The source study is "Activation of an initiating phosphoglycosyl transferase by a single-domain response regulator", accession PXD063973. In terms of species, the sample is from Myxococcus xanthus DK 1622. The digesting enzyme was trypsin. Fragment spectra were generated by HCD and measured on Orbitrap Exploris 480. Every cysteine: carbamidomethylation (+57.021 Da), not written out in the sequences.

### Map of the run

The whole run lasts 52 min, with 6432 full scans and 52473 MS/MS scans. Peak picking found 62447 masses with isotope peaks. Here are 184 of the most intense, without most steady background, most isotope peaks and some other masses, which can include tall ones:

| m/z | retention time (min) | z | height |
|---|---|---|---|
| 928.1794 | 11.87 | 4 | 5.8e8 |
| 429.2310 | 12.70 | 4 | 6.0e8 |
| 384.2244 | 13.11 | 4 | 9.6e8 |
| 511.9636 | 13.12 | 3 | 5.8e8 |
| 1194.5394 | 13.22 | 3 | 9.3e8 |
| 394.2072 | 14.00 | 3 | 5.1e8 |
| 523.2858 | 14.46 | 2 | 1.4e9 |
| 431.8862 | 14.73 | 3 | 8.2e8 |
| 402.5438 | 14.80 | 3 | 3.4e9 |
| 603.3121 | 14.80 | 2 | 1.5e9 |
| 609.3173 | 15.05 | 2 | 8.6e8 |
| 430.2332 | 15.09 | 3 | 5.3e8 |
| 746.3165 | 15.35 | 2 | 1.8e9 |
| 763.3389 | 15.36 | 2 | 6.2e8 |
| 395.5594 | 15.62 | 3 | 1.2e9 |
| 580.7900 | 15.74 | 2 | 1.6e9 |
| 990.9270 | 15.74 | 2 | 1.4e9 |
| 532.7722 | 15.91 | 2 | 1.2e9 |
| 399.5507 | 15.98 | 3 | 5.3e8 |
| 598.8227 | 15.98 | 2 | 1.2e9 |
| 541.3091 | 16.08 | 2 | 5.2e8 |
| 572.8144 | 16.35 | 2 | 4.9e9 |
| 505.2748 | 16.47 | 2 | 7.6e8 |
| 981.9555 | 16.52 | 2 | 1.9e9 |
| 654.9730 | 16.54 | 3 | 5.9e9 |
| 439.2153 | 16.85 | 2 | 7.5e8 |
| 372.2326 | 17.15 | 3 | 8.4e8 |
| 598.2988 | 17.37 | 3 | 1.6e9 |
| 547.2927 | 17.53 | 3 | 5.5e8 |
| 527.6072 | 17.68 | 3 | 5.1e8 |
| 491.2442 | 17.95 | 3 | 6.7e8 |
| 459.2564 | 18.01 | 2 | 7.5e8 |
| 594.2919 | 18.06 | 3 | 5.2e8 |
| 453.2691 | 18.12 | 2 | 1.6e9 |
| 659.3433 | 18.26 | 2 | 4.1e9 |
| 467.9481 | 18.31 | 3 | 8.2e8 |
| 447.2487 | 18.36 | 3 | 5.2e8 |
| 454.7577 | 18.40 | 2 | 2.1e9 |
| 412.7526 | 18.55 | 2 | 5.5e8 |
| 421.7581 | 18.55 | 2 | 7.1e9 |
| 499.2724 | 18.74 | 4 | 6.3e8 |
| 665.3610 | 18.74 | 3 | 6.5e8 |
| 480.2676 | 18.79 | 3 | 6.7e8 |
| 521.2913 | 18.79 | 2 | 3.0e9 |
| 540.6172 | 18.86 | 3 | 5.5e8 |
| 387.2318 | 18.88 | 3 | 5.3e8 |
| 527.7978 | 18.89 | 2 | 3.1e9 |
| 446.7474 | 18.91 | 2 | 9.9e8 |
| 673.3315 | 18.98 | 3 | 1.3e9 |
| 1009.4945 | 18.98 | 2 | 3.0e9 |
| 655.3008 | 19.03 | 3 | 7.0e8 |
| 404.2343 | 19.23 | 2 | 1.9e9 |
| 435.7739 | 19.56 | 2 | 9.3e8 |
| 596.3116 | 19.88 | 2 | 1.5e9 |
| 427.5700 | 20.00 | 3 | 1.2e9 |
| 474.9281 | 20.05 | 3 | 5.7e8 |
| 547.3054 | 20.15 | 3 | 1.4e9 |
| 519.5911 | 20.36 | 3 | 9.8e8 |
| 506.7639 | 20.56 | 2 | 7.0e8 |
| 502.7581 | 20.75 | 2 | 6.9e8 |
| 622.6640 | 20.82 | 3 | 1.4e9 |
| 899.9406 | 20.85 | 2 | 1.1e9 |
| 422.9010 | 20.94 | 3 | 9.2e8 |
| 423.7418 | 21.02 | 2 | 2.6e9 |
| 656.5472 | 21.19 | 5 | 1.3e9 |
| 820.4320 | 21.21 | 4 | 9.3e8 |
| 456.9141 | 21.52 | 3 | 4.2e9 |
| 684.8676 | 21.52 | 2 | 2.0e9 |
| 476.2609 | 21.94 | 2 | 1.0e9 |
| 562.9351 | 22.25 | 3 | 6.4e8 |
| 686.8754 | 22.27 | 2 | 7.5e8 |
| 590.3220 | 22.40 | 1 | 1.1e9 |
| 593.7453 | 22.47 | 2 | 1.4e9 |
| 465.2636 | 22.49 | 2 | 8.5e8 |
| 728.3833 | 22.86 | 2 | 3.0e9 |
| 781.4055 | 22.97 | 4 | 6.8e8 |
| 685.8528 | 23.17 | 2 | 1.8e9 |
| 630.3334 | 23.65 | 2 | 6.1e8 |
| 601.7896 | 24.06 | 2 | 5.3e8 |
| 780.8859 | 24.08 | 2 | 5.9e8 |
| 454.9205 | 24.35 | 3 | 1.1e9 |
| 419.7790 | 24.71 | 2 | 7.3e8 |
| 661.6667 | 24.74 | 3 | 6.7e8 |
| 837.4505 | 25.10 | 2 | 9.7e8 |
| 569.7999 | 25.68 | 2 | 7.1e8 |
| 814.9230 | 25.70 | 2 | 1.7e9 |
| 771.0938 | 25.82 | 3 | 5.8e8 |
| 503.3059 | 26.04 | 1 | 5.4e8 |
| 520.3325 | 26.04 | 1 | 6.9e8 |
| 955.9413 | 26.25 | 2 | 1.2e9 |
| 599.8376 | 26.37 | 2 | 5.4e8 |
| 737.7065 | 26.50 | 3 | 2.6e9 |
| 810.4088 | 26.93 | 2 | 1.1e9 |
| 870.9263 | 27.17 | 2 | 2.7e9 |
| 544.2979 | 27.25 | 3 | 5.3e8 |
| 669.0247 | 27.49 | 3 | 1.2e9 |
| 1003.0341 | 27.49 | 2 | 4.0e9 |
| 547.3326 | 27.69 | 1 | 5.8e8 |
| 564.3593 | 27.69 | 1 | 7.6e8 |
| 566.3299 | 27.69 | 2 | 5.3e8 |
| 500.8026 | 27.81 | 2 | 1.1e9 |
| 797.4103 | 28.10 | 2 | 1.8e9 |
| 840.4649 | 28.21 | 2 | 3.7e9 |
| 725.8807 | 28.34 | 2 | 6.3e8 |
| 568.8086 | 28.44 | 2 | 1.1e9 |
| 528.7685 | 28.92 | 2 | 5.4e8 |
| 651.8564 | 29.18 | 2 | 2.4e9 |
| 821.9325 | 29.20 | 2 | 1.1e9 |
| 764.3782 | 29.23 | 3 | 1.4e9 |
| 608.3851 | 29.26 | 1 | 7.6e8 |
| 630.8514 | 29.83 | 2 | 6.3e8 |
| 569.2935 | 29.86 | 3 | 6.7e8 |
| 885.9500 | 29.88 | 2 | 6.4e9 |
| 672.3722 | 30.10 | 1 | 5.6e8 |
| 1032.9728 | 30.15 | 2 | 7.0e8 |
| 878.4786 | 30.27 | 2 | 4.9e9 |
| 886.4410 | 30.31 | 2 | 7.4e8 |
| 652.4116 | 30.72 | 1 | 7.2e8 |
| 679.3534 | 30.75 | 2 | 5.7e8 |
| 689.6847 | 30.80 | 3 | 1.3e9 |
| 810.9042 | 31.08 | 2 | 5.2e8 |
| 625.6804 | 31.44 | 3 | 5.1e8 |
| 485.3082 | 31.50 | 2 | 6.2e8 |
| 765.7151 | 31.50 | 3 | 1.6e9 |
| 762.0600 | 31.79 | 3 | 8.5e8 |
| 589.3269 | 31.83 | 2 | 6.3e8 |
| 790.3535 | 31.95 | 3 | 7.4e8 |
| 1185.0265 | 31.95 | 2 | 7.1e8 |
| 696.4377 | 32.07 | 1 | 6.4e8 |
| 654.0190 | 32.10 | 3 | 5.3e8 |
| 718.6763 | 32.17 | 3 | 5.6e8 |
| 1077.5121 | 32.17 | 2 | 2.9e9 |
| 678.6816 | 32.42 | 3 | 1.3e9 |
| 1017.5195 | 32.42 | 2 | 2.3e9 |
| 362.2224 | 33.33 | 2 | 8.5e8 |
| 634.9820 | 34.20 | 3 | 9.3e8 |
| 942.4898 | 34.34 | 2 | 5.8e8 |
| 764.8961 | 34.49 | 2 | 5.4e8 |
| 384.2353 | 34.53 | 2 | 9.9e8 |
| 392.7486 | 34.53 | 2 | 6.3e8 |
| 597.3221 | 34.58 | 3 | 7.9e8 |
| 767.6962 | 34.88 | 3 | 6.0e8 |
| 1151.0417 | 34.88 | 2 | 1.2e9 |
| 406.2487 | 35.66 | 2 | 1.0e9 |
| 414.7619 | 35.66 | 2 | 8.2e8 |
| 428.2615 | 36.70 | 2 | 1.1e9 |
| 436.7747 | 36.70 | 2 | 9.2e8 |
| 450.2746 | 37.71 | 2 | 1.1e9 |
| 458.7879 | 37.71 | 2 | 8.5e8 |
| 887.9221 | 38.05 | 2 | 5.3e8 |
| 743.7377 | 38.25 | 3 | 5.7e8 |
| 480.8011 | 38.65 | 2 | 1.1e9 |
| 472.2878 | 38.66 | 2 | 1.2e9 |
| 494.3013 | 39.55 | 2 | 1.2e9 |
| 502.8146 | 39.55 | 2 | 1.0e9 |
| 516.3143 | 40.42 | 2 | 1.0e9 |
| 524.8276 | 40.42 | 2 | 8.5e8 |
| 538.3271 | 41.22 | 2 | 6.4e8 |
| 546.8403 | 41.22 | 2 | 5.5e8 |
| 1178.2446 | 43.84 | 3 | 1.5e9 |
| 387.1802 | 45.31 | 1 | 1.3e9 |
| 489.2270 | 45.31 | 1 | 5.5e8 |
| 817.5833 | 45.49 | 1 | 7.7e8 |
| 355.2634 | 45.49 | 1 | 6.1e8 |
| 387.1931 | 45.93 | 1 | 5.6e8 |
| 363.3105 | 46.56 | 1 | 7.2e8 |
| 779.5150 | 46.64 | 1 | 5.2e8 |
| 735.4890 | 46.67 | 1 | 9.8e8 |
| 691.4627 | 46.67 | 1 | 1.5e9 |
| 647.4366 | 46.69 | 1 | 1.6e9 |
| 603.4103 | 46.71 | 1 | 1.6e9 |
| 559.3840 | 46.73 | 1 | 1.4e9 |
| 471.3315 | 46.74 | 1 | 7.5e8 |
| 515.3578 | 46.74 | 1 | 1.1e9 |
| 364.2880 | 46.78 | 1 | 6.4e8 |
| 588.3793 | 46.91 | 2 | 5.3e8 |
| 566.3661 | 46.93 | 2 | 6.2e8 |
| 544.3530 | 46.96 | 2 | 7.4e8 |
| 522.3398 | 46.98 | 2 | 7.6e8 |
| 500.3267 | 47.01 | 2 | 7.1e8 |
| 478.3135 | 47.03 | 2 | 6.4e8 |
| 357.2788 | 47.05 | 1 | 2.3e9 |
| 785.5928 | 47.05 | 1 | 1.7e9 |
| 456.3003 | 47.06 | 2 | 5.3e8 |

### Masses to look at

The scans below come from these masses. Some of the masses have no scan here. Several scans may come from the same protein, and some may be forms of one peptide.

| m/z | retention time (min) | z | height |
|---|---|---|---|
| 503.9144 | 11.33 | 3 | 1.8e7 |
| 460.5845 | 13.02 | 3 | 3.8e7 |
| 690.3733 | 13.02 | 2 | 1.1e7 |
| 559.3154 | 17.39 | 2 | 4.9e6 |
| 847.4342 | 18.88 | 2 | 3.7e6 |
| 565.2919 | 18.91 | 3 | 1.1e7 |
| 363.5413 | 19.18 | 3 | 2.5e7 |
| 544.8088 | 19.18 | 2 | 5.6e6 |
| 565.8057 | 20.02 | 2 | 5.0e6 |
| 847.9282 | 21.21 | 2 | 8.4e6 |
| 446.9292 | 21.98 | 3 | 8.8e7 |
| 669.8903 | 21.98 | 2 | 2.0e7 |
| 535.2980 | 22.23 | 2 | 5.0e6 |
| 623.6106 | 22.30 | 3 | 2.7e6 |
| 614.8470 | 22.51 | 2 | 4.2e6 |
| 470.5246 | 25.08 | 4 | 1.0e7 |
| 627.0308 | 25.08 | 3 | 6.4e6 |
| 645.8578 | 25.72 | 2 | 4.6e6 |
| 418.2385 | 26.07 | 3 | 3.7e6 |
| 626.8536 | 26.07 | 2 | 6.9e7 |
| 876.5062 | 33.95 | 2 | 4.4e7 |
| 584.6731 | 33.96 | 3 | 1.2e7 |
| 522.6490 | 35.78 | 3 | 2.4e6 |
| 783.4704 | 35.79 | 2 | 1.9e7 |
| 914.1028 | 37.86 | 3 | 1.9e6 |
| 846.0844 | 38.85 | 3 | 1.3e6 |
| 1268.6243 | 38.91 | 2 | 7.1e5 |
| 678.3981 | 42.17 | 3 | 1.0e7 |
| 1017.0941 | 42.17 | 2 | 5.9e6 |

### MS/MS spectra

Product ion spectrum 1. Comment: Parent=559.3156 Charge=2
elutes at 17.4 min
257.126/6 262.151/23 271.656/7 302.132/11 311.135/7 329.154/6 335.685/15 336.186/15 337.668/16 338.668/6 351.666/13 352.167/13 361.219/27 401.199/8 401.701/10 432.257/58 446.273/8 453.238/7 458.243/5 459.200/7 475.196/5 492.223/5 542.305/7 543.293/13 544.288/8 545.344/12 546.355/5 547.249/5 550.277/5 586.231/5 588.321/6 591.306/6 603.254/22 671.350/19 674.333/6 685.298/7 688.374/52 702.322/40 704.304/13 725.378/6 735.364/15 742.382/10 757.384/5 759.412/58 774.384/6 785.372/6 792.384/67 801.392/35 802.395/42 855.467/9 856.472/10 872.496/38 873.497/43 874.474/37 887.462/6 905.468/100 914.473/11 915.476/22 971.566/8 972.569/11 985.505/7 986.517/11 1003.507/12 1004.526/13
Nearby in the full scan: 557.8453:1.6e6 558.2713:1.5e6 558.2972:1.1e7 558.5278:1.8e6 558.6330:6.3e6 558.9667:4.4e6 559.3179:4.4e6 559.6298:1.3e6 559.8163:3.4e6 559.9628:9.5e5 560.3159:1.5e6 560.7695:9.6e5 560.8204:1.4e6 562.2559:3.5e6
Best hit: IVLGGSTVSER
Estimated probability: 98%
Assignments: y(9)+ 905.468, y(8)+ 792.384, y(7)+ 735.364, y(10)+ 1004.526, y(10)-H2O+ 986.517, y(9)++ 453.238, y(5)+ 591.306, y(9)-H2O+ 887.462
Likely also present: DKACQVVLAQQAVSR, 3+, precursor 558.30. Ions: y(2)+ 262.151, y(3)+ 361.219, y(4)+ 432.257, b(4)+ 475.196, b(5)+ 603.254, y(6)+ 688.374, b(6)+ 702.322, y(7)+ 759.412, b(7)+ 801.392, y(8)+ 872.496, b(8)+ 914.473, y(9)+ 971.566

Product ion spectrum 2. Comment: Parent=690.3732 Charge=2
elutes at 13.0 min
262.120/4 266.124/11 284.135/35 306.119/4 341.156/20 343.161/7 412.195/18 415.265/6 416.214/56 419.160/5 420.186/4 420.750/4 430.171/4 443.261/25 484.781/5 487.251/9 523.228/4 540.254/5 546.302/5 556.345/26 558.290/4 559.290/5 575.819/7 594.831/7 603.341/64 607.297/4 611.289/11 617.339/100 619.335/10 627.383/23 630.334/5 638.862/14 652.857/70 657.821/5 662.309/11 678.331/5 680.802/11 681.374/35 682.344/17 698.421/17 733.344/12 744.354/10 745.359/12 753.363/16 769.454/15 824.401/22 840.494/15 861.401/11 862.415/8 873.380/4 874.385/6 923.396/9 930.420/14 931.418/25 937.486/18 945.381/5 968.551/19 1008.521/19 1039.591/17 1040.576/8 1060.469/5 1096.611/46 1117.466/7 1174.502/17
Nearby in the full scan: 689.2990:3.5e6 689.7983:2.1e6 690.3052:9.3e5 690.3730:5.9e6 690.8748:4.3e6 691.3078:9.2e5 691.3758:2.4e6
Best hit: AASK(me)ALAAAAQAGHAG
Estimated probability: 90%
Assignments: b(14)++ 617.339, b(15)++ 652.857, b(13)+ 1096.611, y(3)+ 284.135, p-H2O++ 681.374, b(6)+ 556.345, b(5)+ 443.261, b(7)+ 627.383, y(10)+ 824.401, y(4)+ 341.156, y(12)+ 1008.521, b(11)+ 968.551, y(11)+ 937.486, y(5)+ 412.195, b(8)+ 698.421, b(12)+ 1039.591, y(9)+ 753.363, b(10)+ 840.494, b(9)+ 769.454, y(3)-H2O+ 266.124, y(7)+ 611.289, y(14)++ 619.335, y(13)++ 575.819, a(5)+ 415.265, b(11)++ 484.781, y(6)+ 540.254, b(10)++ 420.750, y(6)-NH3+ 523.228

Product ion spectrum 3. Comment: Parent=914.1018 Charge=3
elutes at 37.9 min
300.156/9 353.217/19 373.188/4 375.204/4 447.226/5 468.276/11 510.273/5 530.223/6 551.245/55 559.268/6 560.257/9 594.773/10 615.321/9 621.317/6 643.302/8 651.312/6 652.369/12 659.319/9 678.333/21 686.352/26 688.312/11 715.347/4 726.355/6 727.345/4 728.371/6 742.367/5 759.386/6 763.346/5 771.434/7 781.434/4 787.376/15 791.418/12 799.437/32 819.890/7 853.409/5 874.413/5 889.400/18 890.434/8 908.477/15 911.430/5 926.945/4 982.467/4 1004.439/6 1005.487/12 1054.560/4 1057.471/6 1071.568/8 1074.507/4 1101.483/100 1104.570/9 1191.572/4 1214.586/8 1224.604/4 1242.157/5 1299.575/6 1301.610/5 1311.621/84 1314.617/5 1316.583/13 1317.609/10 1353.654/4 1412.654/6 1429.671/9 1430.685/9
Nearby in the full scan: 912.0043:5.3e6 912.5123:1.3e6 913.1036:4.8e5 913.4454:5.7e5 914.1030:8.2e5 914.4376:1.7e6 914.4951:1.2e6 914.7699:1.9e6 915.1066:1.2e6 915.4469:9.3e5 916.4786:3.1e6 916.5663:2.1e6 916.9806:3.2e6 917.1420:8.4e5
Best hit: GAPFWEVSDVNNLPIPDYSEYATR
Estimated probability: 99%
Assignments: y(9)+ 1101.483, y(11)+ 1311.621, y(9)++ 551.245, y(7)+ 889.400, b(7)+ 787.376, b(12)+ 1316.583, b(6)+ 688.312, int. PFWEV 659.319, b(13)+ iso1 1430.685, b(13)+ 1429.671, y(10)+ 1214.586, y(8)+ 1004.439, b(5)+ 559.268, b(12)-NH3+ 1299.575, a(7)+ 759.386, b(13)-NH3+ 1412.654, y(6)+ 726.355, y(4)+ 510.273, b(8)+ 874.413, b(4)+ 373.188
Likely also present: ERQPGEDVALEDDALVDVLGFANNR, 3+, precursor 914.78. Ions: y(6)+ 678.333, y(7)+ 791.418, b(8)+ 911.430, b(9)+ 982.467

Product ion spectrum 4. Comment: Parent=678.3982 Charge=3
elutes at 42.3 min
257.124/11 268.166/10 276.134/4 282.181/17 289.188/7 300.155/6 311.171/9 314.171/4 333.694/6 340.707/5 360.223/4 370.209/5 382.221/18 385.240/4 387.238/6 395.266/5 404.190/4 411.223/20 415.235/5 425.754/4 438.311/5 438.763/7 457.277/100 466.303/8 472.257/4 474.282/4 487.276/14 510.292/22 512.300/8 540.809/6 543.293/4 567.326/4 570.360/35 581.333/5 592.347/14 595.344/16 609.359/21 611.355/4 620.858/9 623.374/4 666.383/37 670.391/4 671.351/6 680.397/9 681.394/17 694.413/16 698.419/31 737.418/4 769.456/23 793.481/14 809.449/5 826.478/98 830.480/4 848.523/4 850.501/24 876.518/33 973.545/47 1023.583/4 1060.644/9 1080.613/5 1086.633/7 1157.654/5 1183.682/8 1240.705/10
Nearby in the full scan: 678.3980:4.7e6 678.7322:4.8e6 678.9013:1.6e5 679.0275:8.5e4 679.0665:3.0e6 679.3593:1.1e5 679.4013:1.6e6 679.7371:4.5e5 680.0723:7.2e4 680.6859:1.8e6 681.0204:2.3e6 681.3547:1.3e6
Best hit: LAPLAEVVGPLFGAQIPAAAK
Estimated probability: 99%
Assignments: y(5)+ 457.277, y(9)+ 826.478, y(10)+ 973.545, y(6)+ 570.360, y(7)+ 698.419, b(9)+ 850.501, y(8)+ 769.456, int. PLAEV 510.292, int. PLAEVV 609.359, int. PLAE 411.223, b(3)+ 282.181, y(7)-NH3+ 681.394, b(7)+ 694.413, b(6)+ 595.344, b(8)+ 793.481, y(10)++ 487.276, y(12)++ 592.347, int. GAQ 257.124, y(13)+ 1240.705, int. GPL 268.166, b(11)+ 1060.644, y(13)++ 620.858, int. PAAA 311.171, b(5)+ 466.303, y(12)+ 1183.682, y(11)+ 1086.633, y(3)+ 289.188, int. AEV 300.155, y(9)-NH3+ 809.449, int. GAQI 370.209, b(4)+ 395.266, int. GPLF 415.235, int. FGAQ 404.190, int. LAE 314.171, y(14)++ 670.391, y(4)+ 360.223, int. FGA 276.134

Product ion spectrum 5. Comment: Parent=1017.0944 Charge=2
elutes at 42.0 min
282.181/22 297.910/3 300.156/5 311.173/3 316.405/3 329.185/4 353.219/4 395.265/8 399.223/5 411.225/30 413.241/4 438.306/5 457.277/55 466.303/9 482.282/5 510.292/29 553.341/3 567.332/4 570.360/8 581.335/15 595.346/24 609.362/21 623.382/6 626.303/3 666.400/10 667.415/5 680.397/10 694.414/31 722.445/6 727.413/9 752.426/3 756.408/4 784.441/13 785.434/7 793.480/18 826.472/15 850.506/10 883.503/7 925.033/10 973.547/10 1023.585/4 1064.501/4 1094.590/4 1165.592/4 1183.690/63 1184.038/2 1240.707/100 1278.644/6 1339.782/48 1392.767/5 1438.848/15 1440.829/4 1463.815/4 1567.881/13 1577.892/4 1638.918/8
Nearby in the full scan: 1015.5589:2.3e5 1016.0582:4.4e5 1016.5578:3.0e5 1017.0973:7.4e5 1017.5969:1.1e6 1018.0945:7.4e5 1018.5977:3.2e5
Same neutral mass as scan 4, in a different charge state and at about the same time. Shared peaks include scan 4's b(8)+, b(9)+, y(5)+, y(6)+, y(9)+, y(10)+, y(12)+ and y(13)+.
Best hit: LAPLAEVVGPLFGAQIPAAAK
Estimated probability: 99%
Assignments: y(13)+ 1240.707, y(12)+ 1183.690, y(5)+ 457.277, y(14)+ 1339.782, b(7)+ 694.414, int. PLAE 411.225, int. PLAEV 510.292, b(6)+ 595.346, b(3)+ 282.181, int. PLAEVV 609.362, b(8)+ 793.480, y(15)+ 1438.848, y(9)+ 826.472, y(16)+ 1567.881, y(16)++ 784.441, y(19)++ 925.033, y(10)+ 973.547, b(9)+ 850.506, b(5)+ 466.303, b(4)+ 395.265, y(17)+ 1638.918, y(6)+ 570.360, int. AEV 300.156, a(5)+ 438.306, int. AEVV 399.223, int. APLA 353.219, int. LAEV 413.241, b(15)+ 1463.815, y(8)-NH3+ 752.426, int. PAAA 311.173, y(6)-NH3+ 553.341

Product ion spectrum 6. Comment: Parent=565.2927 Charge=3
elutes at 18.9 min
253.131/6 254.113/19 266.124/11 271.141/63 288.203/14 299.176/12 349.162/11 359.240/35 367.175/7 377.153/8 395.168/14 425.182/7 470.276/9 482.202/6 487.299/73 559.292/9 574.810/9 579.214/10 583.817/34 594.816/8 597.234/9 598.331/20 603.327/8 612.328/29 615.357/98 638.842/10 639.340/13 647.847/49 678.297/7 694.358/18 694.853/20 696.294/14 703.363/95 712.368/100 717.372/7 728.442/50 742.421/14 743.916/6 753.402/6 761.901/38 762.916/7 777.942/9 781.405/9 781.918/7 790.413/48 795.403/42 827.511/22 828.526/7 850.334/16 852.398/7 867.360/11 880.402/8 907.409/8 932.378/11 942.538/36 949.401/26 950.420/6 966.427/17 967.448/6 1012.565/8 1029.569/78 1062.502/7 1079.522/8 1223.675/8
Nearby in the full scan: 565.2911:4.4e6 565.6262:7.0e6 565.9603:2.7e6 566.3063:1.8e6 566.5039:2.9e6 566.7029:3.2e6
Best hit: NGVEAGHSDVLQQAIR
Estimated probability: 99%
Assignments: y(13)++ 712.368, y(5)+ 615.357, y(13)-H2O++ 703.363, y(9)+ 1029.569, y(4)+ 487.299, b(3)+ 271.141, y(6)+ 728.442, y(12)++ 647.847, y(15)++ 790.413, y(14)++ 761.901, y(8)+ 942.538, y(3)+ 359.240, y(10)++ 583.817, y(11)++ 612.328, b(10)-NH3+ 949.401, y(7)+ 827.511, y(5)-NH3+ 598.331, b(3)-NH3+ 254.113, b(10)+ 966.427, b(9)-NH3+ 850.334, y(2)+ 288.203, int. EAGH 395.168, y(12)-NH3++ 639.340, b(9)+ 867.360, int. AGH 266.124, y(12)-H2O++ 638.842, p-H2O+++ 559.292, y(4)-NH3+ 470.276, y(10)-H2O++ 574.810, y(15)-H2O++ 781.405, y(11)-H2O++ 603.327, b(9)-H2O++ 425.182, b(3)-H2O+ 253.131

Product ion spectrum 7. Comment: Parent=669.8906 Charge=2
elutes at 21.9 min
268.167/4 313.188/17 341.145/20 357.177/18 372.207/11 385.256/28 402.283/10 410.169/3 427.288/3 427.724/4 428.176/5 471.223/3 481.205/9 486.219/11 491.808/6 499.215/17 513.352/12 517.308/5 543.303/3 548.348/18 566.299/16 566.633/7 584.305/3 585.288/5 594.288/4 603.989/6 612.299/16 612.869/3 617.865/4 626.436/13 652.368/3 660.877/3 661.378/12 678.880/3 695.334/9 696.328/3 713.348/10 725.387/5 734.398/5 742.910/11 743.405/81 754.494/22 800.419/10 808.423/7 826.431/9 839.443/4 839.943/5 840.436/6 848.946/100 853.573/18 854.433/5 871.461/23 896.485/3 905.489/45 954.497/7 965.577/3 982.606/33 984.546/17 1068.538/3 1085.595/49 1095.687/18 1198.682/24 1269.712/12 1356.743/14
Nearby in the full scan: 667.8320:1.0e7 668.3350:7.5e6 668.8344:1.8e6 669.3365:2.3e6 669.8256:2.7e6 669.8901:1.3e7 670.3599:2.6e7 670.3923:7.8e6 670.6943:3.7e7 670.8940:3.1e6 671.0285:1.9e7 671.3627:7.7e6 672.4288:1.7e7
Best hit: NEIEVQLKPLR
Estimated probability: 99%
Assignments: y(8)+ 982.606, y(3)+ 385.256, y(6)+ 754.494, y(9)+ 1095.687, b(3)+ 357.177, y(9)++ 548.348, y(5)+ 626.436, p-NH3++ 661.378, y(4)+ 513.352, b(4)+ 486.219, b(6)+ 713.348, b(7)+ 826.431, b(6)-H2O+ 695.334, b(7)-H2O+ 808.423, y(8)++ 491.808, b(5)+ 585.288, y(7)++ 427.288, y(10)++ 612.869, y(8)-NH3+ 965.577
Likely also present: AQLPDQSAITLQPEDKVR, 3+, precursor 670.36. Ions: b(3)+ 313.188, y(3)+ 402.283, y(4)+ 517.308, y(6)+ 743.405, y(7)+ 871.461, y(8)+ 984.546, y(9)+ 1085.595, y(10)+ 1198.682, y(11)+ 1269.712, y(12)+ 1356.743

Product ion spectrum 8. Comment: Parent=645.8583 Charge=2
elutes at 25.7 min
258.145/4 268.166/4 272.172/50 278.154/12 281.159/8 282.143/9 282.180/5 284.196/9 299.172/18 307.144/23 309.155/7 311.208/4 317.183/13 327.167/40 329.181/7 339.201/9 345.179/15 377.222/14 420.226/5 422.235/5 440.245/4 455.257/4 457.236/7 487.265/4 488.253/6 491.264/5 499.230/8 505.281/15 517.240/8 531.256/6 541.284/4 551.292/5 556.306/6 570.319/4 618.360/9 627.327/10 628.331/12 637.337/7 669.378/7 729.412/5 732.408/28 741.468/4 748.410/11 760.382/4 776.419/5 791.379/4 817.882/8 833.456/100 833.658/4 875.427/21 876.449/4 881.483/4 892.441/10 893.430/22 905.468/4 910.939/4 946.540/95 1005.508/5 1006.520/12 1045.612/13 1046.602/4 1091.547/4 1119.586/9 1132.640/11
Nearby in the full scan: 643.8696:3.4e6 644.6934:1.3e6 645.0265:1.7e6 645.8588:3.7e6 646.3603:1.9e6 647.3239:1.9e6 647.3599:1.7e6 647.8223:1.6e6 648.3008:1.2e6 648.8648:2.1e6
Best hit: GTSVITNLQVMK
Estimated probability: 99%
Assignments: y(7)+ 833.456, y(8)+ 946.540, b(4)-H2O+ 327.167, y(6)+ 732.408, y(4)+ 505.281, b(4)+ 345.179, y(3)+ 377.222, a(4)+ 317.183, y(9)+ 1045.612, y(2)+ 278.154, y(10)+ 1132.640, y(5)+ 618.360, int. ITN 329.181, y(4)-NH3+ 488.253

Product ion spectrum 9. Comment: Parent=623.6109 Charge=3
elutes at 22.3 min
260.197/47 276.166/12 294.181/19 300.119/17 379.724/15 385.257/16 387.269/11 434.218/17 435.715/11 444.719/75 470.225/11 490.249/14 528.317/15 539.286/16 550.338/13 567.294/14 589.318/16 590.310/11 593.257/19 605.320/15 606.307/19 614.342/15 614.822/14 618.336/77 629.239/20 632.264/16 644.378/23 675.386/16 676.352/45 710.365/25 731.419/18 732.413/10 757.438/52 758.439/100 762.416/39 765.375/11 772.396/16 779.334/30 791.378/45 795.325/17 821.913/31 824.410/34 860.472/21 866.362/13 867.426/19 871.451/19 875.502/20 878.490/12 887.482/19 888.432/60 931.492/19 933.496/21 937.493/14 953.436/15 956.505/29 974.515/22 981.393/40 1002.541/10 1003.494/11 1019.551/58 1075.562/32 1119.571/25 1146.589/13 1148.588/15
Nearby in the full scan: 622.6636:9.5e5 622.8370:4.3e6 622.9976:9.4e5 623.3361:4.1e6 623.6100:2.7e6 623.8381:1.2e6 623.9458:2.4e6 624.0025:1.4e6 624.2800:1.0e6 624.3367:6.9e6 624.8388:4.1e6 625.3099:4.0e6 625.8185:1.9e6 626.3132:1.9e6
Best hit: SDWKDYADPDSVDDIK
Estimated probability: 99%
Assignments: y(8)++ 444.719, y(8)+ 888.432, y(2)+ 260.197, y(6)+ 676.352, y(7)+ 791.378, b(8)+ 981.393, int. PDSVDD 629.239, int. PDS 300.119, b(6)+ 795.325, y(5)+ 589.318, b(5)+ 632.264, y(4)+ 490.249, b(7)+ 866.362, y(8)-H2O++ 435.715

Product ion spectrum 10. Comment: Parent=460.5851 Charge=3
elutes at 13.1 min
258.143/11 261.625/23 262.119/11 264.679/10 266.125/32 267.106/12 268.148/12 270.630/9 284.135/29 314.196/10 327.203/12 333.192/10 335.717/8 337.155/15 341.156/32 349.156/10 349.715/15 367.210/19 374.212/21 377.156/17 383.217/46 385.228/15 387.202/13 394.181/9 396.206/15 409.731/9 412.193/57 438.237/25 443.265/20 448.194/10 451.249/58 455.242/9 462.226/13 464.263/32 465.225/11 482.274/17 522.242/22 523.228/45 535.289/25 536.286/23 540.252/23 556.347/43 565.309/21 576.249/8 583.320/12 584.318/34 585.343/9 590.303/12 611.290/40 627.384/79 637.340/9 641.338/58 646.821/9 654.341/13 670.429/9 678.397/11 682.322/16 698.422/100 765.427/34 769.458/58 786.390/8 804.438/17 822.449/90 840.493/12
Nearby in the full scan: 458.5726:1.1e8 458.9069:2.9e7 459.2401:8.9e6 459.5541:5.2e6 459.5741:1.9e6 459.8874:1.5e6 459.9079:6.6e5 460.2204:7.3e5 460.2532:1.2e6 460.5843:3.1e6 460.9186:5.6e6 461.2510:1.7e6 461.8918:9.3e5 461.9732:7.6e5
Same neutral mass as scan 2, in a different charge state and at about the same time. The peaks in common include that scan's b(8)+, b(9)+, b(10)+, y(3)+, y(4)+, y(5)+, y(6)+ and y(7)+.
Best hit: AASK(me)ALAAAAQAGHAG
Estimated probability: 85%
Other possibilities: other [15%]
Assignments: b(8)+ 698.422, b(7)+ 627.384, b(9)+ 769.458, y(5)+ 412.193, y(6)-NH3+ 523.228, b(6)+ 556.347, y(7)+ 611.290, y(4)+ 341.156, y(3)-H2O+ 266.125, y(3)+ 284.135, y(6)+ 540.252, b(5)+ 443.265, y(8)+ 682.322, b(9)++ 385.228, b(8)++ 349.715, b(10)+ 840.493, int. ALAA 327.203, y(6)-NH3++ 262.119, b(7)++ 314.196, int. QAGH 394.181, a(8)+ 670.429, y(6)++ 270.630

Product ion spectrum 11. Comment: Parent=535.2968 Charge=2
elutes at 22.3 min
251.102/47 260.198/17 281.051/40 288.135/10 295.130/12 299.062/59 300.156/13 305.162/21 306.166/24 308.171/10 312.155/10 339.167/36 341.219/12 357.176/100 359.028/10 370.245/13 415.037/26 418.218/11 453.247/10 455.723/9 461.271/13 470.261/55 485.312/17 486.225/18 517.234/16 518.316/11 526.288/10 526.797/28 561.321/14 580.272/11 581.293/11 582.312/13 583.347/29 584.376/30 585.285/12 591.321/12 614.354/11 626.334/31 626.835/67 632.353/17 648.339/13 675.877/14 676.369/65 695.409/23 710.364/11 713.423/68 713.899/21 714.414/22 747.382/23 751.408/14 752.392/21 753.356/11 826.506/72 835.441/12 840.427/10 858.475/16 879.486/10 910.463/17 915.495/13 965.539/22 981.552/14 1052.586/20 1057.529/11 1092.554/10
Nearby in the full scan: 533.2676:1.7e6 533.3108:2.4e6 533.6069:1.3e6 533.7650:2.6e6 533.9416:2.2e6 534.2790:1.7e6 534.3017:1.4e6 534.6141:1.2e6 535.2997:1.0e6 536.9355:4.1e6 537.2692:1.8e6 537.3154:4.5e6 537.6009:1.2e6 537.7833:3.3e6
Against scan 7, the neutral mass is about 269.19 Da lighter. Recurring here: that scan's b(3)+, b(4)+ and b(5)+. Shifted by that mass: that scan's y(6)+ to 485.312 (y(4)+ here), y(8)+ to 713.423 (y(6)+ here), y(9)+ to 826.506 (y(7)+ here).
Best hit: NEIEVQLKP
Estimated probability: 95%
Assignments: b(3)+ 357.176, y(7)+ 826.506, y(6)+ 713.423, int. IEVQ 470.261, b(3)-H2O+ 339.167, y(5)+ 584.376, y(6)-H2O+ 695.409, b(4)+ 486.225, y(4)+ 485.312, int. QLK 370.245, b(5)+ 585.285, int. VQL 341.219, p-H2O++ 526.288

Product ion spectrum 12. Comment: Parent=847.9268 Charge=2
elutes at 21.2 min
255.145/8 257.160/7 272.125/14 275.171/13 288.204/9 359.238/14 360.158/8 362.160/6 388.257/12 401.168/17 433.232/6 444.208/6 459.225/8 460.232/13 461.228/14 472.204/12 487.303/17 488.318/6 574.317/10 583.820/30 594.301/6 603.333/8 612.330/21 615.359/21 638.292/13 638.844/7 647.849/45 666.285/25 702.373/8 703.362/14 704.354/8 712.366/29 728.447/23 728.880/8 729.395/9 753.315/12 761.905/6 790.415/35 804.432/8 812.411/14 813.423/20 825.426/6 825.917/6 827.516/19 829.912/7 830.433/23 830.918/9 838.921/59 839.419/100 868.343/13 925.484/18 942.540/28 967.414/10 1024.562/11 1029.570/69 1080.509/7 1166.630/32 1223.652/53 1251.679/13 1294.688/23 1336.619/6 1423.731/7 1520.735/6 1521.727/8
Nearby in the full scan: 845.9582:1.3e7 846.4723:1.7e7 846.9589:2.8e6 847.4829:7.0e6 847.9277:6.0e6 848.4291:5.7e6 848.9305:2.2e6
Against scan 6, the neutral mass is about 0.98 Da heavier. Recurring here: scan 6's y(8)+, y(9)+, y(10)++, y(11)++, y(12)++, y(13)++, y(14)++ and y(15)++. Moved by the same mass: that scan's b(3)+ to 272.125, b(9)+ to 868.343, b(10)+ to 967.414.
Best hit: N(deam)GVEAGHSDVLQQAIR
Estimated probability: 99%
Assignments: p-NH3++ 839.419, y(9)+ 1029.570, p-H2O++ 838.921, y(11)+ 1223.652, y(12)++ 647.849, y(15)++ 790.415, y(10)+ 1166.630, y(10)++ 583.820, y(13)++ 712.366, y(8)+ 942.540, b(7)+ 666.285, y(6)+ 728.447, y(12)+ 1294.688, y(11)++ 612.330, y(5)+ 615.359, y(7)+ 827.516, b(4)+ 401.168, y(4)+ 487.303, y(13)-H2O++ 703.362, y(3)+ 359.238, b(3)+ 272.125, b(9)+ 868.343, a(7)+ 638.292, b(8)+ 753.315, b(5)+ 472.204, b(10)+ 967.414, y(2)+ 288.204, b(15)+ iso1 1521.727, y(13)+ 1423.731, y(12)-H2O++ 638.844, b(11)+ 1080.509, b(13)+ 1336.619, y(14)++ 761.905, a(5)+ 444.208, b(15)+ 1520.735

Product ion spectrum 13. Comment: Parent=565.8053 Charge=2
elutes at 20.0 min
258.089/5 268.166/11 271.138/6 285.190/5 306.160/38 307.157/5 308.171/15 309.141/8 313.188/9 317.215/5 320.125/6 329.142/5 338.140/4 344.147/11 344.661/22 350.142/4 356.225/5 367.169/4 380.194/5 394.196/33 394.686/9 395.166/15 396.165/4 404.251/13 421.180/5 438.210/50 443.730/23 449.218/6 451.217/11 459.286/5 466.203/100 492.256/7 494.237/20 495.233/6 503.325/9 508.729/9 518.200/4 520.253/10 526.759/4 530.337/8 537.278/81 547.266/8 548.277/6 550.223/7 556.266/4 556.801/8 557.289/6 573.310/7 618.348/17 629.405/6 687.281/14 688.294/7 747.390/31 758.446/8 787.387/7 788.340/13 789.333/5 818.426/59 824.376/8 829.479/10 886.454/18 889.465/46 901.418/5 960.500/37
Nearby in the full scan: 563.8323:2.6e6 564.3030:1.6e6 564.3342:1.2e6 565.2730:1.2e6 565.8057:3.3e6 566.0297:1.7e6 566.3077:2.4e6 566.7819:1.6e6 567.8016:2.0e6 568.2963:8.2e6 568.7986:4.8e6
Best hit: GLAAAEDVSGLK
Estimated probability: 99%
Assignments: y(8)+ 818.426, y(9)+ 889.465, y(10)+ 960.500, y(7)+ 747.390, y(6)+ 618.348, y(4)+ 404.251, int. EDV 344.147, y(5)+ 503.325, b(4)+ 313.188, p-H2O++ 556.801, p-NH3++ 557.289, y(3)+ 317.215

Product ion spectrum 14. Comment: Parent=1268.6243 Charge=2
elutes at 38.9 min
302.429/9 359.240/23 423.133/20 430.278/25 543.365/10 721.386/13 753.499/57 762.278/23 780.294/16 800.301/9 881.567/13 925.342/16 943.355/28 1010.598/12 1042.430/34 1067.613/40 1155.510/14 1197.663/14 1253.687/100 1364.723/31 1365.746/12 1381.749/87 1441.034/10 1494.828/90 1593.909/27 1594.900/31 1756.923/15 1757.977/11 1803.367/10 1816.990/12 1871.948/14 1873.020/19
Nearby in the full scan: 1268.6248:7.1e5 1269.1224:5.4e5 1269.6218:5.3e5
Best hit: ELDCFDYVIQGEGEQPLLALAR
Estimated probability: 99%
Assignments: y(12)+ 1253.687, y(14)+ 1494.828, y(13)+ 1381.749, y(7)+ 753.499, y(10)+ 1067.613, b(8)+ 1042.430, y(15)+ iso1 1594.900, y(13)-NH3+ 1364.723, b(7)+ 943.355, y(15)+ 1593.909, y(4)+ 430.278, y(3)+ 359.240, b(6)-H2O+ 762.278, int. DCF 423.133, b(7)-H2O+ 925.342, b(6)+ 780.294, b(9)+ 1155.510, y(8)+ 881.567, y(9)+ 1010.598, y(5)+ 543.365

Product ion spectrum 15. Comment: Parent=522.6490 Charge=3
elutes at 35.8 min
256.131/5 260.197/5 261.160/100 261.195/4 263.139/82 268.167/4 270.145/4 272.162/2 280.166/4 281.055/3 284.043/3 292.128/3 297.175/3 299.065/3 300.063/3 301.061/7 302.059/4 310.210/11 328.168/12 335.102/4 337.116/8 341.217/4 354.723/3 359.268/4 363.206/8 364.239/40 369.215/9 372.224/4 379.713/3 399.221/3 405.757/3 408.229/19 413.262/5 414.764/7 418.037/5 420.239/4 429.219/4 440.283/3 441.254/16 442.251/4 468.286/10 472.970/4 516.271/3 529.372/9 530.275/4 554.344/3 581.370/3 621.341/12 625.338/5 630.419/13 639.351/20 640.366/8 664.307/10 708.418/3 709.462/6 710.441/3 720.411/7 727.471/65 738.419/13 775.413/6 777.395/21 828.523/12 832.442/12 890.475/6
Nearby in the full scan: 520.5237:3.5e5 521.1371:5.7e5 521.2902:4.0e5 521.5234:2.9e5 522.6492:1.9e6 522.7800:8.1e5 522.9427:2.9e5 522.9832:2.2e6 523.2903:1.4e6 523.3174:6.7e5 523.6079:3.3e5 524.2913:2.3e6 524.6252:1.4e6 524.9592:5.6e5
Best hit: MPVIPTVTPTGLVLK
Estimated probability: 99%
Assignments: y(7)+ 727.471, y(7)++ 364.239, b(6)+ 639.351, b(4)+ 441.254, b(7)+ 738.419, y(6)+ 630.419, b(6)-H2O+ 621.341, b(3)+ 328.168, y(8)+ 828.523, int. PVI 310.210, int. PTGL 369.215, y(5)+ 529.372, y(8)++ 414.764, b(7)-H2O+ 720.411, y(7)-H2O+ 709.462, int. PTG 256.131, a(4)+ 413.262, y(2)+ 260.197, y(3)+ 359.268, y(7)-NH3+ 710.441, int. PTGLVL 581.370, y(11)-H2O++ 554.344, y(8)-H2O++ 405.757, int. PTVT 399.221, int. TGL 272.162

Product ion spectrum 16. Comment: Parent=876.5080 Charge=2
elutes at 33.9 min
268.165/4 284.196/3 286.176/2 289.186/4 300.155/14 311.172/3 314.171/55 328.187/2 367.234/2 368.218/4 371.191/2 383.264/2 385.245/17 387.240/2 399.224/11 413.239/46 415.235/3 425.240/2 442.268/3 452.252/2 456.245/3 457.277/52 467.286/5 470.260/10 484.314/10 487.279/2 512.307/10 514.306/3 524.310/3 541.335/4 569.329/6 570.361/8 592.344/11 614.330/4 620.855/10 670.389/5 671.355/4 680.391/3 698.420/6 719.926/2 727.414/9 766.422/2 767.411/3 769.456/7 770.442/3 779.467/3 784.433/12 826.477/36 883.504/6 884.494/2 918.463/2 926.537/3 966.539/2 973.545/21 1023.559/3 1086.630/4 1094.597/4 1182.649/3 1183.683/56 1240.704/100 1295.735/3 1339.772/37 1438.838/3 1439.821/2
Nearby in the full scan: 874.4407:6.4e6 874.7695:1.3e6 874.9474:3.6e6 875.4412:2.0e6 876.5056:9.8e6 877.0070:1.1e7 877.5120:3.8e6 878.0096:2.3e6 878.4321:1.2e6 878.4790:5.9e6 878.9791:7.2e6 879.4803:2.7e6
Compared with scan 4, this peptide measures about 281.17 Da lighter. Shared peaks include scan 4's y(10)+, y(10)++, y(11)+, y(12)+, y(12)++, y(13)+, y(13)++ and y(14)++. Shifted by that mass: scan 4's b(6)+ to 314.171 (b(3)+ here), b(7)+ to 413.239 (b(4)+ here), b(8)+ to 512.307 (b(5)+ here), b(9)+ to 569.329 (b(6)+ here), b(11)+ to 779.467 (b(8)+ here).
Best hit: LAEVVGPLFGAQIPAAAK
Estimated probability: 99%
Assignments: y(13)+ 1240.704, y(12)+ 1183.683, b(3)+ 314.171, y(5)+ 457.277, b(4)+ 413.239, y(14)+ 1339.772, y(9)+ 826.477, y(10)+ 973.545, a(4)+ 385.245, int. AEV 300.155, y(12)++ 592.344, int. AEVV 399.224, b(5)+ 512.307, y(13)++ 620.855, a(5)+ 484.314, y(6)+ 570.361, y(8)+ 769.456, b(6)+ 569.329, y(7)+ 698.420, y(14)++ 670.389, a(6)+ 541.335, int. PLFGAQ 614.330, y(11)+ 1086.630, int. GPL 268.165, y(3)+ 289.186, int. PAAA 311.172, b(9)+ 926.537, y(15)+ 1438.838, int. GPLF 415.235, b(8)+ 779.467, b(12)+ 1182.649, b(13)+ 1295.735, a(3)+ 286.176, int. EVV 328.187, y(15)++ 719.926, y(10)++ 487.279, int. VGPL 367.234

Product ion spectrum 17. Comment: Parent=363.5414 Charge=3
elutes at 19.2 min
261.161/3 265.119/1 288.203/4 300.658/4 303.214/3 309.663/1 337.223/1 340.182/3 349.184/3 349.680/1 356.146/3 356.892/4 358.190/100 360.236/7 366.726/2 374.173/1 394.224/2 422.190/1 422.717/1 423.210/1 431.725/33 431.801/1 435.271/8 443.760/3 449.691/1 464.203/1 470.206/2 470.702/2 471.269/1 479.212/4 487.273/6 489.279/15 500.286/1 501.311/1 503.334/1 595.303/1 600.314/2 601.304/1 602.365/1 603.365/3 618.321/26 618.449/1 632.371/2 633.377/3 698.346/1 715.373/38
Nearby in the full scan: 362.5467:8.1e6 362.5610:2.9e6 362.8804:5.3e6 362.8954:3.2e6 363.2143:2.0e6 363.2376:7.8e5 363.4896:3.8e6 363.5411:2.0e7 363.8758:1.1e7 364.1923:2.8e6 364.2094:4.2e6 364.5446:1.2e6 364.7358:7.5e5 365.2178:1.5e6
Best hit: LLFPEEGKR
Estimated probability: 99%
Assignments: y(6)++ 358.190, y(6)+ 715.373, y(7)++ 431.725, y(5)+ 618.321, y(4)+ 489.279, y(3)+ 360.236, y(5)-H2O++ 300.658, int. LF 261.161, y(6)-H2O++ 349.184, y(2)+ 303.214, int. PEE 356.146, y(5)-H2O+ 600.314, y(6)-NH3++ 349.680, y(5)++ 309.663, y(7)-H2O++ 422.717, int. FPE 374.173, y(7)-NH3++ 423.210, y(4)-H2O+ 471.269, y(6)-NH3+ 698.346

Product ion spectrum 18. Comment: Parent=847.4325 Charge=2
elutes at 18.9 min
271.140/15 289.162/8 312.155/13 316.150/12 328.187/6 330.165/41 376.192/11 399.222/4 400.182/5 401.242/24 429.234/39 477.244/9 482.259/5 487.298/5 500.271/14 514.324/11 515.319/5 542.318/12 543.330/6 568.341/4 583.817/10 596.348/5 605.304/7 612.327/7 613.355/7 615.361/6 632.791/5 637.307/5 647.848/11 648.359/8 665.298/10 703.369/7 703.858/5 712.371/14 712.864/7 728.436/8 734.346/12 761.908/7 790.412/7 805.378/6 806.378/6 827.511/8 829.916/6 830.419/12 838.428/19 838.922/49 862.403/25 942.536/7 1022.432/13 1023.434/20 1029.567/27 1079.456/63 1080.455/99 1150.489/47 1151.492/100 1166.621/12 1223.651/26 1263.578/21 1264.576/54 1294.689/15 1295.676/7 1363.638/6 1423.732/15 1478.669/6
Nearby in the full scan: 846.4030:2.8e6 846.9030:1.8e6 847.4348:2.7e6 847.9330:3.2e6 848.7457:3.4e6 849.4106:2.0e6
Same neutral mass as scan 6, at another charge and at about the same time. Recurring here: scan 6's y(8)+, y(9)+, y(10)++, y(11)++, y(12)++, y(13)++, y(14)++ and y(15)++.
Best hit: NGVEAGHSDVLQQAIR
Estimated probability: 99%
Assignments: p-NH3++ 838.922, y(9)+ 1029.567, y(11)+ 1223.651, p-H2O++ 838.428, y(13)+ 1423.732, b(3)+ 271.140, y(12)+ 1294.689, y(13)++ 712.371, y(10)+ 1166.621, y(12)++ 647.848, b(7)+ 665.298, y(10)++ 583.817, y(7)+ 827.511, y(6)+ 728.436, y(11)++ 612.327, y(15)++ 790.412, y(8)+ 942.536, y(13)-H2O++ 703.369, y(14)++ 761.908, y(5)+ 615.361, int. DVL 328.187, b(4)+ 400.182, a(7)+ 637.307, y(4)+ 487.298, y(13)-NH3++ 703.858
Likely also present: LTDVLAGCGAEQTSGGR, 2+, precursor 846.40. Ions: y(3)+ 289.162, b(3)+ 330.165, y(4)+ 376.192, b(4)+ 429.234, y(5)+ 477.244, b(5)+ 542.318, y(6)+ 605.304, b(6)+ 613.355, y(7)+ 734.346, y(8)+ 805.378, y(9)+ 862.403, y(10)+ 1022.432, y(11)+ 1079.456, y(12)+ 1150.489, y(13)+ 1263.578

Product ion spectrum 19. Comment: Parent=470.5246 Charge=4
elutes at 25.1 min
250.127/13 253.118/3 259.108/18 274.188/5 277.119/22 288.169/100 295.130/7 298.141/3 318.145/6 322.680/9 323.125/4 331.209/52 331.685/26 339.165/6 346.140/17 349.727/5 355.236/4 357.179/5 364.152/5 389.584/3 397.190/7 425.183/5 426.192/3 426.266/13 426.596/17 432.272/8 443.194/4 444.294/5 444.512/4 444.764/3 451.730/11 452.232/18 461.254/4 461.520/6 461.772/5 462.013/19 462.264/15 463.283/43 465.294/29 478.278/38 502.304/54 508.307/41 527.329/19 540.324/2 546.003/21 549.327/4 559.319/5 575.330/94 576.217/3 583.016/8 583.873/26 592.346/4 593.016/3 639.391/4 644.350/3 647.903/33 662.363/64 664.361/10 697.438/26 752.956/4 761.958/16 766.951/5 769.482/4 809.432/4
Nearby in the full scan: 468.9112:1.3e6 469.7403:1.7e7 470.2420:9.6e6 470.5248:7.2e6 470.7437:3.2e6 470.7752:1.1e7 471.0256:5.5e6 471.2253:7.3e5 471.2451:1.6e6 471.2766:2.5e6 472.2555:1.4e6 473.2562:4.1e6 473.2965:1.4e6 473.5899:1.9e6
Compared with scan 7, the neutral mass is about 540.30 Da heavier. The peaks in common include scan 7's b(3)+. Shifted by that mass, divided by the ion's charge: scan 7's y(7)++ to 697.438 (y(12)++ here), y(8)++ to 761.958 (y(13)++ here).
Best hit: NEIEVQLKPLRDVVAR
Estimated probability: 99%
Assignments: y(8)++ 463.283, y(13)+++ 508.307, y(11)++ 647.903, y(12)+++ 465.294, y(12)++ 697.438, y(10)++ 583.873, y(14)+++ 546.003, y(9)++ 527.329, y(13)++ 761.958, y(11)+++ 432.272, b(3)-H2O+ 339.165, b(3)+ 357.179, y(5)+ 559.319, y(4)+ 444.294, y(11)-NH3++ 639.391, y(13)-H2O++ 752.956, y(10)+++ 389.584
Likely also present: EFSPFGVR, 2+, precursor 469.74. Ions: y(2)+ 274.188, b(2)+ 277.119, y(3)+ 331.209, b(3)+ 364.152, y(4)+ 478.278, y(5)+ 575.330, y(6)+ 662.363, y(7)+ 809.432

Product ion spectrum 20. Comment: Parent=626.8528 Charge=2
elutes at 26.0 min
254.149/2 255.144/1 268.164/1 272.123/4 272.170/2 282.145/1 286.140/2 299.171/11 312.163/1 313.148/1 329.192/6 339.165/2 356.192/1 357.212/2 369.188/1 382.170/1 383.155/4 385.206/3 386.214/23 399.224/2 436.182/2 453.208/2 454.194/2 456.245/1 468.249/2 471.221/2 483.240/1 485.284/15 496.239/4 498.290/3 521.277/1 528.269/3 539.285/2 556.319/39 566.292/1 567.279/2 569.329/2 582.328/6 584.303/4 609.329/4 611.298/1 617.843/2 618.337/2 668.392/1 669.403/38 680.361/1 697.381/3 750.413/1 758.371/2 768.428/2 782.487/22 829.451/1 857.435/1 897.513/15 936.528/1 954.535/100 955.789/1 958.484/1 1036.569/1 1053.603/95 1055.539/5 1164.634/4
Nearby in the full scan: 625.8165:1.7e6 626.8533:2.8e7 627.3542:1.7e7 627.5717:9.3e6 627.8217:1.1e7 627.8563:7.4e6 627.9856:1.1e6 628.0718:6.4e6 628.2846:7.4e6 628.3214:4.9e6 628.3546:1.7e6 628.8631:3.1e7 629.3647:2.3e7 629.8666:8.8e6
Best hit: AQVGDLLAVGGPR
Estimated probability: 99%
Assignments: y(10)+ 954.535, y(11)+ 1053.603, y(6)+ 556.319, y(7)+ 669.403, y(4)+ 386.214, y(8)+ 782.487, y(9)+ 897.513, y(5)+ 485.284, b(3)+ 299.171, y(12)-H2O++ 582.328, y(3)+ 329.192, int. VGD 272.123, b(6)+ 584.303, y(12)-NH3+ 1164.634, int. VGDL 385.206, b(7)+ 697.381, b(5)+ 471.221, b(4)-NH3+ 339.165, p-NH3++ 618.337, int. GDL 286.140, int. GDLL 399.224, p-H2O++ 617.843, y(2)+ 272.170, b(8)+ 768.428, b(5)-H2O+ 453.208, b(5)-NH3+ 454.194, b(6)-NH3+ 567.279, b(8)-H2O+ 750.413, y(2)-NH3+ 255.144, b(7)-NH3+ 680.361, b(4)+ 356.192, b(3)-NH3+ 282.145, y(10)-H2O+ 936.528, y(4)-NH3+ 369.188, y(11)-NH3+ 1036.569, b(6)-H2O+ 566.292, y(3)-NH3+ 312.163
Likely also present: VALSGDLKDGYYVAPTVFQGHNR, 4+, precursor 627.57. Ions: y(4)+ 483.240, y(5)+ 611.298, y(6)+ 758.371, y(7)+ 857.435, y(8)+ 958.484, y(9)+ 1055.539

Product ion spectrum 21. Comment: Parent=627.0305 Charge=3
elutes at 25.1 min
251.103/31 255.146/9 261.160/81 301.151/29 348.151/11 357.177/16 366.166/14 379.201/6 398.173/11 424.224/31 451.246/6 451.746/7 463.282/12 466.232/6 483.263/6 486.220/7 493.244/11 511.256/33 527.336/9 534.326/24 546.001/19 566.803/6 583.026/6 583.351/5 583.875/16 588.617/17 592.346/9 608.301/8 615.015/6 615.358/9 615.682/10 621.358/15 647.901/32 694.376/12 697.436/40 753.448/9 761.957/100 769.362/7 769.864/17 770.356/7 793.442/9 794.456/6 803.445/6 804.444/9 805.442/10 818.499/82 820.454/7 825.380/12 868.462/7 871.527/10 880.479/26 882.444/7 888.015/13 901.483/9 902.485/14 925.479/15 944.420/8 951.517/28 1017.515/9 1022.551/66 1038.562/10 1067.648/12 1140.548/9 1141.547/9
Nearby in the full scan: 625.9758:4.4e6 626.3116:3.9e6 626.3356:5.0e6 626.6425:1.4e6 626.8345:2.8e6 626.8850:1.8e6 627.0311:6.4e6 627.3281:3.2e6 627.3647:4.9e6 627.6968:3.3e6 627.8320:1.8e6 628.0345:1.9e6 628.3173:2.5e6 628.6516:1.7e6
Same neutral mass as scan 19, at another charge and at about the same time. Recurring here: that scan's b(3)+, y(8)++, y(10)++, y(11)++, y(12)++, y(13)++ and y(14)+++.
Best hit: NEIEVQLKPLRDVVAR
Estimated probability: 90%
Assignments: y(13)++ 761.957, y(14)++ 818.499, y(12)++ 697.436, y(11)++ 647.901, y(14)+++ 546.001, b(3)+ 357.177, y(10)++ 583.875, p-NH3+++ 621.358, y(8)++ 463.282, y(13)-NH3++ 753.448, b(4)+ 486.220
Likely also present: TQAASVESFLAK, 2+, precursor 626.33. Ions: b(3)+ 301.151, y(6)+ 694.376, y(7)+ 793.442, y(8)+ 880.479, y(9)+ 951.517, y(10)+ 1022.551

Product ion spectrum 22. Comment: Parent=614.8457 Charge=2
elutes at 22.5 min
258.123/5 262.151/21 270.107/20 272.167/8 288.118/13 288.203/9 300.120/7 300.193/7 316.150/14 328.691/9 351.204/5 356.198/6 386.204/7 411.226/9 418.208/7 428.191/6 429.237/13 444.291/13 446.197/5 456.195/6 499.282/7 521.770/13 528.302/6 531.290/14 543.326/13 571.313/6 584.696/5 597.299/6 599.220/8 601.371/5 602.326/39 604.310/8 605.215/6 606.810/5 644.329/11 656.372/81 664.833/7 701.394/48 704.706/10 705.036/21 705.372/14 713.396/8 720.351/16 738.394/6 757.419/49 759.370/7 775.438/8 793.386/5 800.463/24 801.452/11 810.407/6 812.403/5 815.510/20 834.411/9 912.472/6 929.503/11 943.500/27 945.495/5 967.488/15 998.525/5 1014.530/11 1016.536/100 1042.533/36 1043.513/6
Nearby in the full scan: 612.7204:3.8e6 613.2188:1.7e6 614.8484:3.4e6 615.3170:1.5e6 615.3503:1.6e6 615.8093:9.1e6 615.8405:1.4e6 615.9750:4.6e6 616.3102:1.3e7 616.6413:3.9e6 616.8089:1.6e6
Best hit: LVSEVVALNER
Estimated probability: 99%
Assignments: y(9)+ 1016.536, y(6)+ 701.394, y(5)+ 602.326, y(7)+ 800.463, y(4)+ 531.290, int. VSE 316.150, b(4)+ 429.237, y(8)+ 929.503, b(4)-H2O+ 411.226, b(3)+ 300.193, y(3)+ 418.208, b(5)+ 528.302, y(8)-NH3+ 912.472, y(6)++ 351.204, y(9)-H2O+ 998.525
Likely also present: ESAWTPDVVAR, 2+, precursor 615.81. Ions: b(3)+ 288.118, y(4)+ 444.291, y(6)+ 656.372, y(7)+ 757.419, y(8)+ 943.500

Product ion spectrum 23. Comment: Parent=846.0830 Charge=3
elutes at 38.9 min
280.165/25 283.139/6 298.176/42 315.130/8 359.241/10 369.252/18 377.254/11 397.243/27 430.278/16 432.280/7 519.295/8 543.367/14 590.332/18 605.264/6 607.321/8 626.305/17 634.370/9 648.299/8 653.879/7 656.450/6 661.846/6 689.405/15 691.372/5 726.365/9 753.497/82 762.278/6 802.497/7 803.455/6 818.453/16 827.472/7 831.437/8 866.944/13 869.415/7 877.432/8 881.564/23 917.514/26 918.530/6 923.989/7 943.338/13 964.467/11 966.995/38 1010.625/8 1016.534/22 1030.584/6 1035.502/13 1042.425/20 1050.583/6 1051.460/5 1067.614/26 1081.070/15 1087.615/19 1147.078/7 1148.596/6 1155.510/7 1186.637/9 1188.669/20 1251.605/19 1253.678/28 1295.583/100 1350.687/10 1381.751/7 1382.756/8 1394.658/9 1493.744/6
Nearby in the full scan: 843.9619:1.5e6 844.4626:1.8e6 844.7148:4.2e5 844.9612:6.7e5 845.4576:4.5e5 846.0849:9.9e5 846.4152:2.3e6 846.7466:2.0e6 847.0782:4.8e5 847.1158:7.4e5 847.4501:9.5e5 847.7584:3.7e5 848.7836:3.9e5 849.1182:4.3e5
The same neutral mass as scan 14, in a different charge state and at about the same time. Shared peaks include scan 14's y(3)+, y(4)+, y(5)+, y(7)+, y(8)+, y(10)+, y(12)+ and y(13)+.
Best hit: ELDCFDYVIQGEGEQPLLALAR
Estimated probability: 99%
Assignments: y(7)+ 753.497, y(12)+ 1253.678, y(10)+ 1067.614, y(8)+ 881.564, b(8)+ 1042.425, int. LALA 369.252, y(11)-NH3++ 590.332, y(4)+ 430.278, y(5)+ 543.367, b(7)+ 943.338, y(7)++ 377.254, y(3)+ 359.241, y(13)+ iso1 1382.756, int. QGE 315.130, b(9)+ 1155.510, y(13)+ 1381.751, b(6)-H2O+ 762.278, y(6)+ 656.450, y(10)-NH3+ 1050.583, y(13)++ 691.372

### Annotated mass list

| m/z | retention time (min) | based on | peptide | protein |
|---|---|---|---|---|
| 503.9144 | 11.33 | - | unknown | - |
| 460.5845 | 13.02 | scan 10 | AASK(me)ALAAAAQAGHAG | vegA |
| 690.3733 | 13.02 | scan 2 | AASK(me)ALAAAAQAGHAG | vegA |
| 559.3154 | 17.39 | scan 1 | IVLGGSTVSER | Radical SAM domain protein (Q1D3K5) |
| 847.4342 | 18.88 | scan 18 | NGVEAGHSDVLQQAIR | Iron-chelator utilization protein (Q1D697) |
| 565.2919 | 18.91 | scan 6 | NGVEAGHSDVLQQAIR | Iron-chelator utilization protein (Q1D697) |
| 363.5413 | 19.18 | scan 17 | LLFPEEGKR | Iron-chelator utilization protein (Q1D697) |
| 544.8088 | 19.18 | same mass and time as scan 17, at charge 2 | LLFPEEGKR | Iron-chelator utilization protein (Q1D697) |
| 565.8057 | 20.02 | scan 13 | GLAAAEDVSGLK | Radical SAM domain protein (Q1D3K5) |
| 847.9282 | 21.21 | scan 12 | N(deam)GVEAGHSDVLQQAIR | Iron-chelator utilization protein (Q1D697) |
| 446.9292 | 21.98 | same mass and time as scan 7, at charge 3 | NEIEVQLKPLR | vegA |
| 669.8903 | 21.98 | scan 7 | NEIEVQLKPLR | vegA |
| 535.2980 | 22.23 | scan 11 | NEIEVQLKP | vegA |
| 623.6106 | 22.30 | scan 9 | SDWKDYADPDSVDDIK | vegA |
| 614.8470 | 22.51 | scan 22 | LVSEVVALNER | Radical SAM domain protein (Q1D3K5) |
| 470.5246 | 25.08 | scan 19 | NEIEVQLKPLRDVVAR | vegA |
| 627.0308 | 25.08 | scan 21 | NEIEVQLKPLRDVVAR | vegA |
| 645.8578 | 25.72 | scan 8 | GTSVITNLQVMK | Radical SAM domain protein (Q1D3K5) |
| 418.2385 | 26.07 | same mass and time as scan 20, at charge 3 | AQVGDLLAVGGPR | Iron-chelator utilization protein (Q1D697) |
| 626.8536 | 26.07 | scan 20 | AQVGDLLAVGGPR | Iron-chelator utilization protein (Q1D697) |
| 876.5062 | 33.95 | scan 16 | LAEVVGPLFGAQIPAAAK | vegA |
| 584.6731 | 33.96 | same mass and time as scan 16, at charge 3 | LAEVVGPLFGAQIPAAAK | vegA |
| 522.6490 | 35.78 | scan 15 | MPVIPTVTPTGLVLK | Iron-chelator utilization protein (Q1D697) |
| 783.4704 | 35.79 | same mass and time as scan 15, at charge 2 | MPVIPTVTPTGLVLK | Iron-chelator utilization protein (Q1D697) |
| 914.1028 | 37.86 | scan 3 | GAPFWEVSDVNNLPIPDYSEYATR | Radical SAM domain protein (Q1D3K5) |
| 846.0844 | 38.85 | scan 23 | ELDCFDYVIQGEGEQPLLALAR | Radical SAM domain protein (Q1D3K5) |
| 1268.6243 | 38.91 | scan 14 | ELDCFDYVIQGEGEQPLLALAR | Radical SAM domain protein (Q1D3K5) |
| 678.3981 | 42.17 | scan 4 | LAPLAEVVGPLFGAQIPAAAK | vegA |
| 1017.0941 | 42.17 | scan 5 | LAPLAEVVGPLFGAQIPAAAK | vegA |

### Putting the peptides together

- Scans 1, 3, 8, 13, 14, 22 and 23: 6 peptides of Radical SAM domain protein (MXAN_4600, Q1D3K5). These scans cover residues 171-181, 189-222, 236-259, 312-322 and 398-409 of its 675 residues.
- Scans 2, 4, 5, 7, 9, 10, 11, 16, 19 and 21: 7 peptides of Vegetative protein (vegA, P07935). These scans cover residues 13-28, 46-66, 142-157 and 163-178 of its 178 residues.
- Scans 6, 12, 15, 17, 18 and 20: 4 peptides of Iron-chelator utilization protein (MXAN_3639, Q1D697). These scans cover residues 57-80, 122-134 and 200-215 of its 271 residues.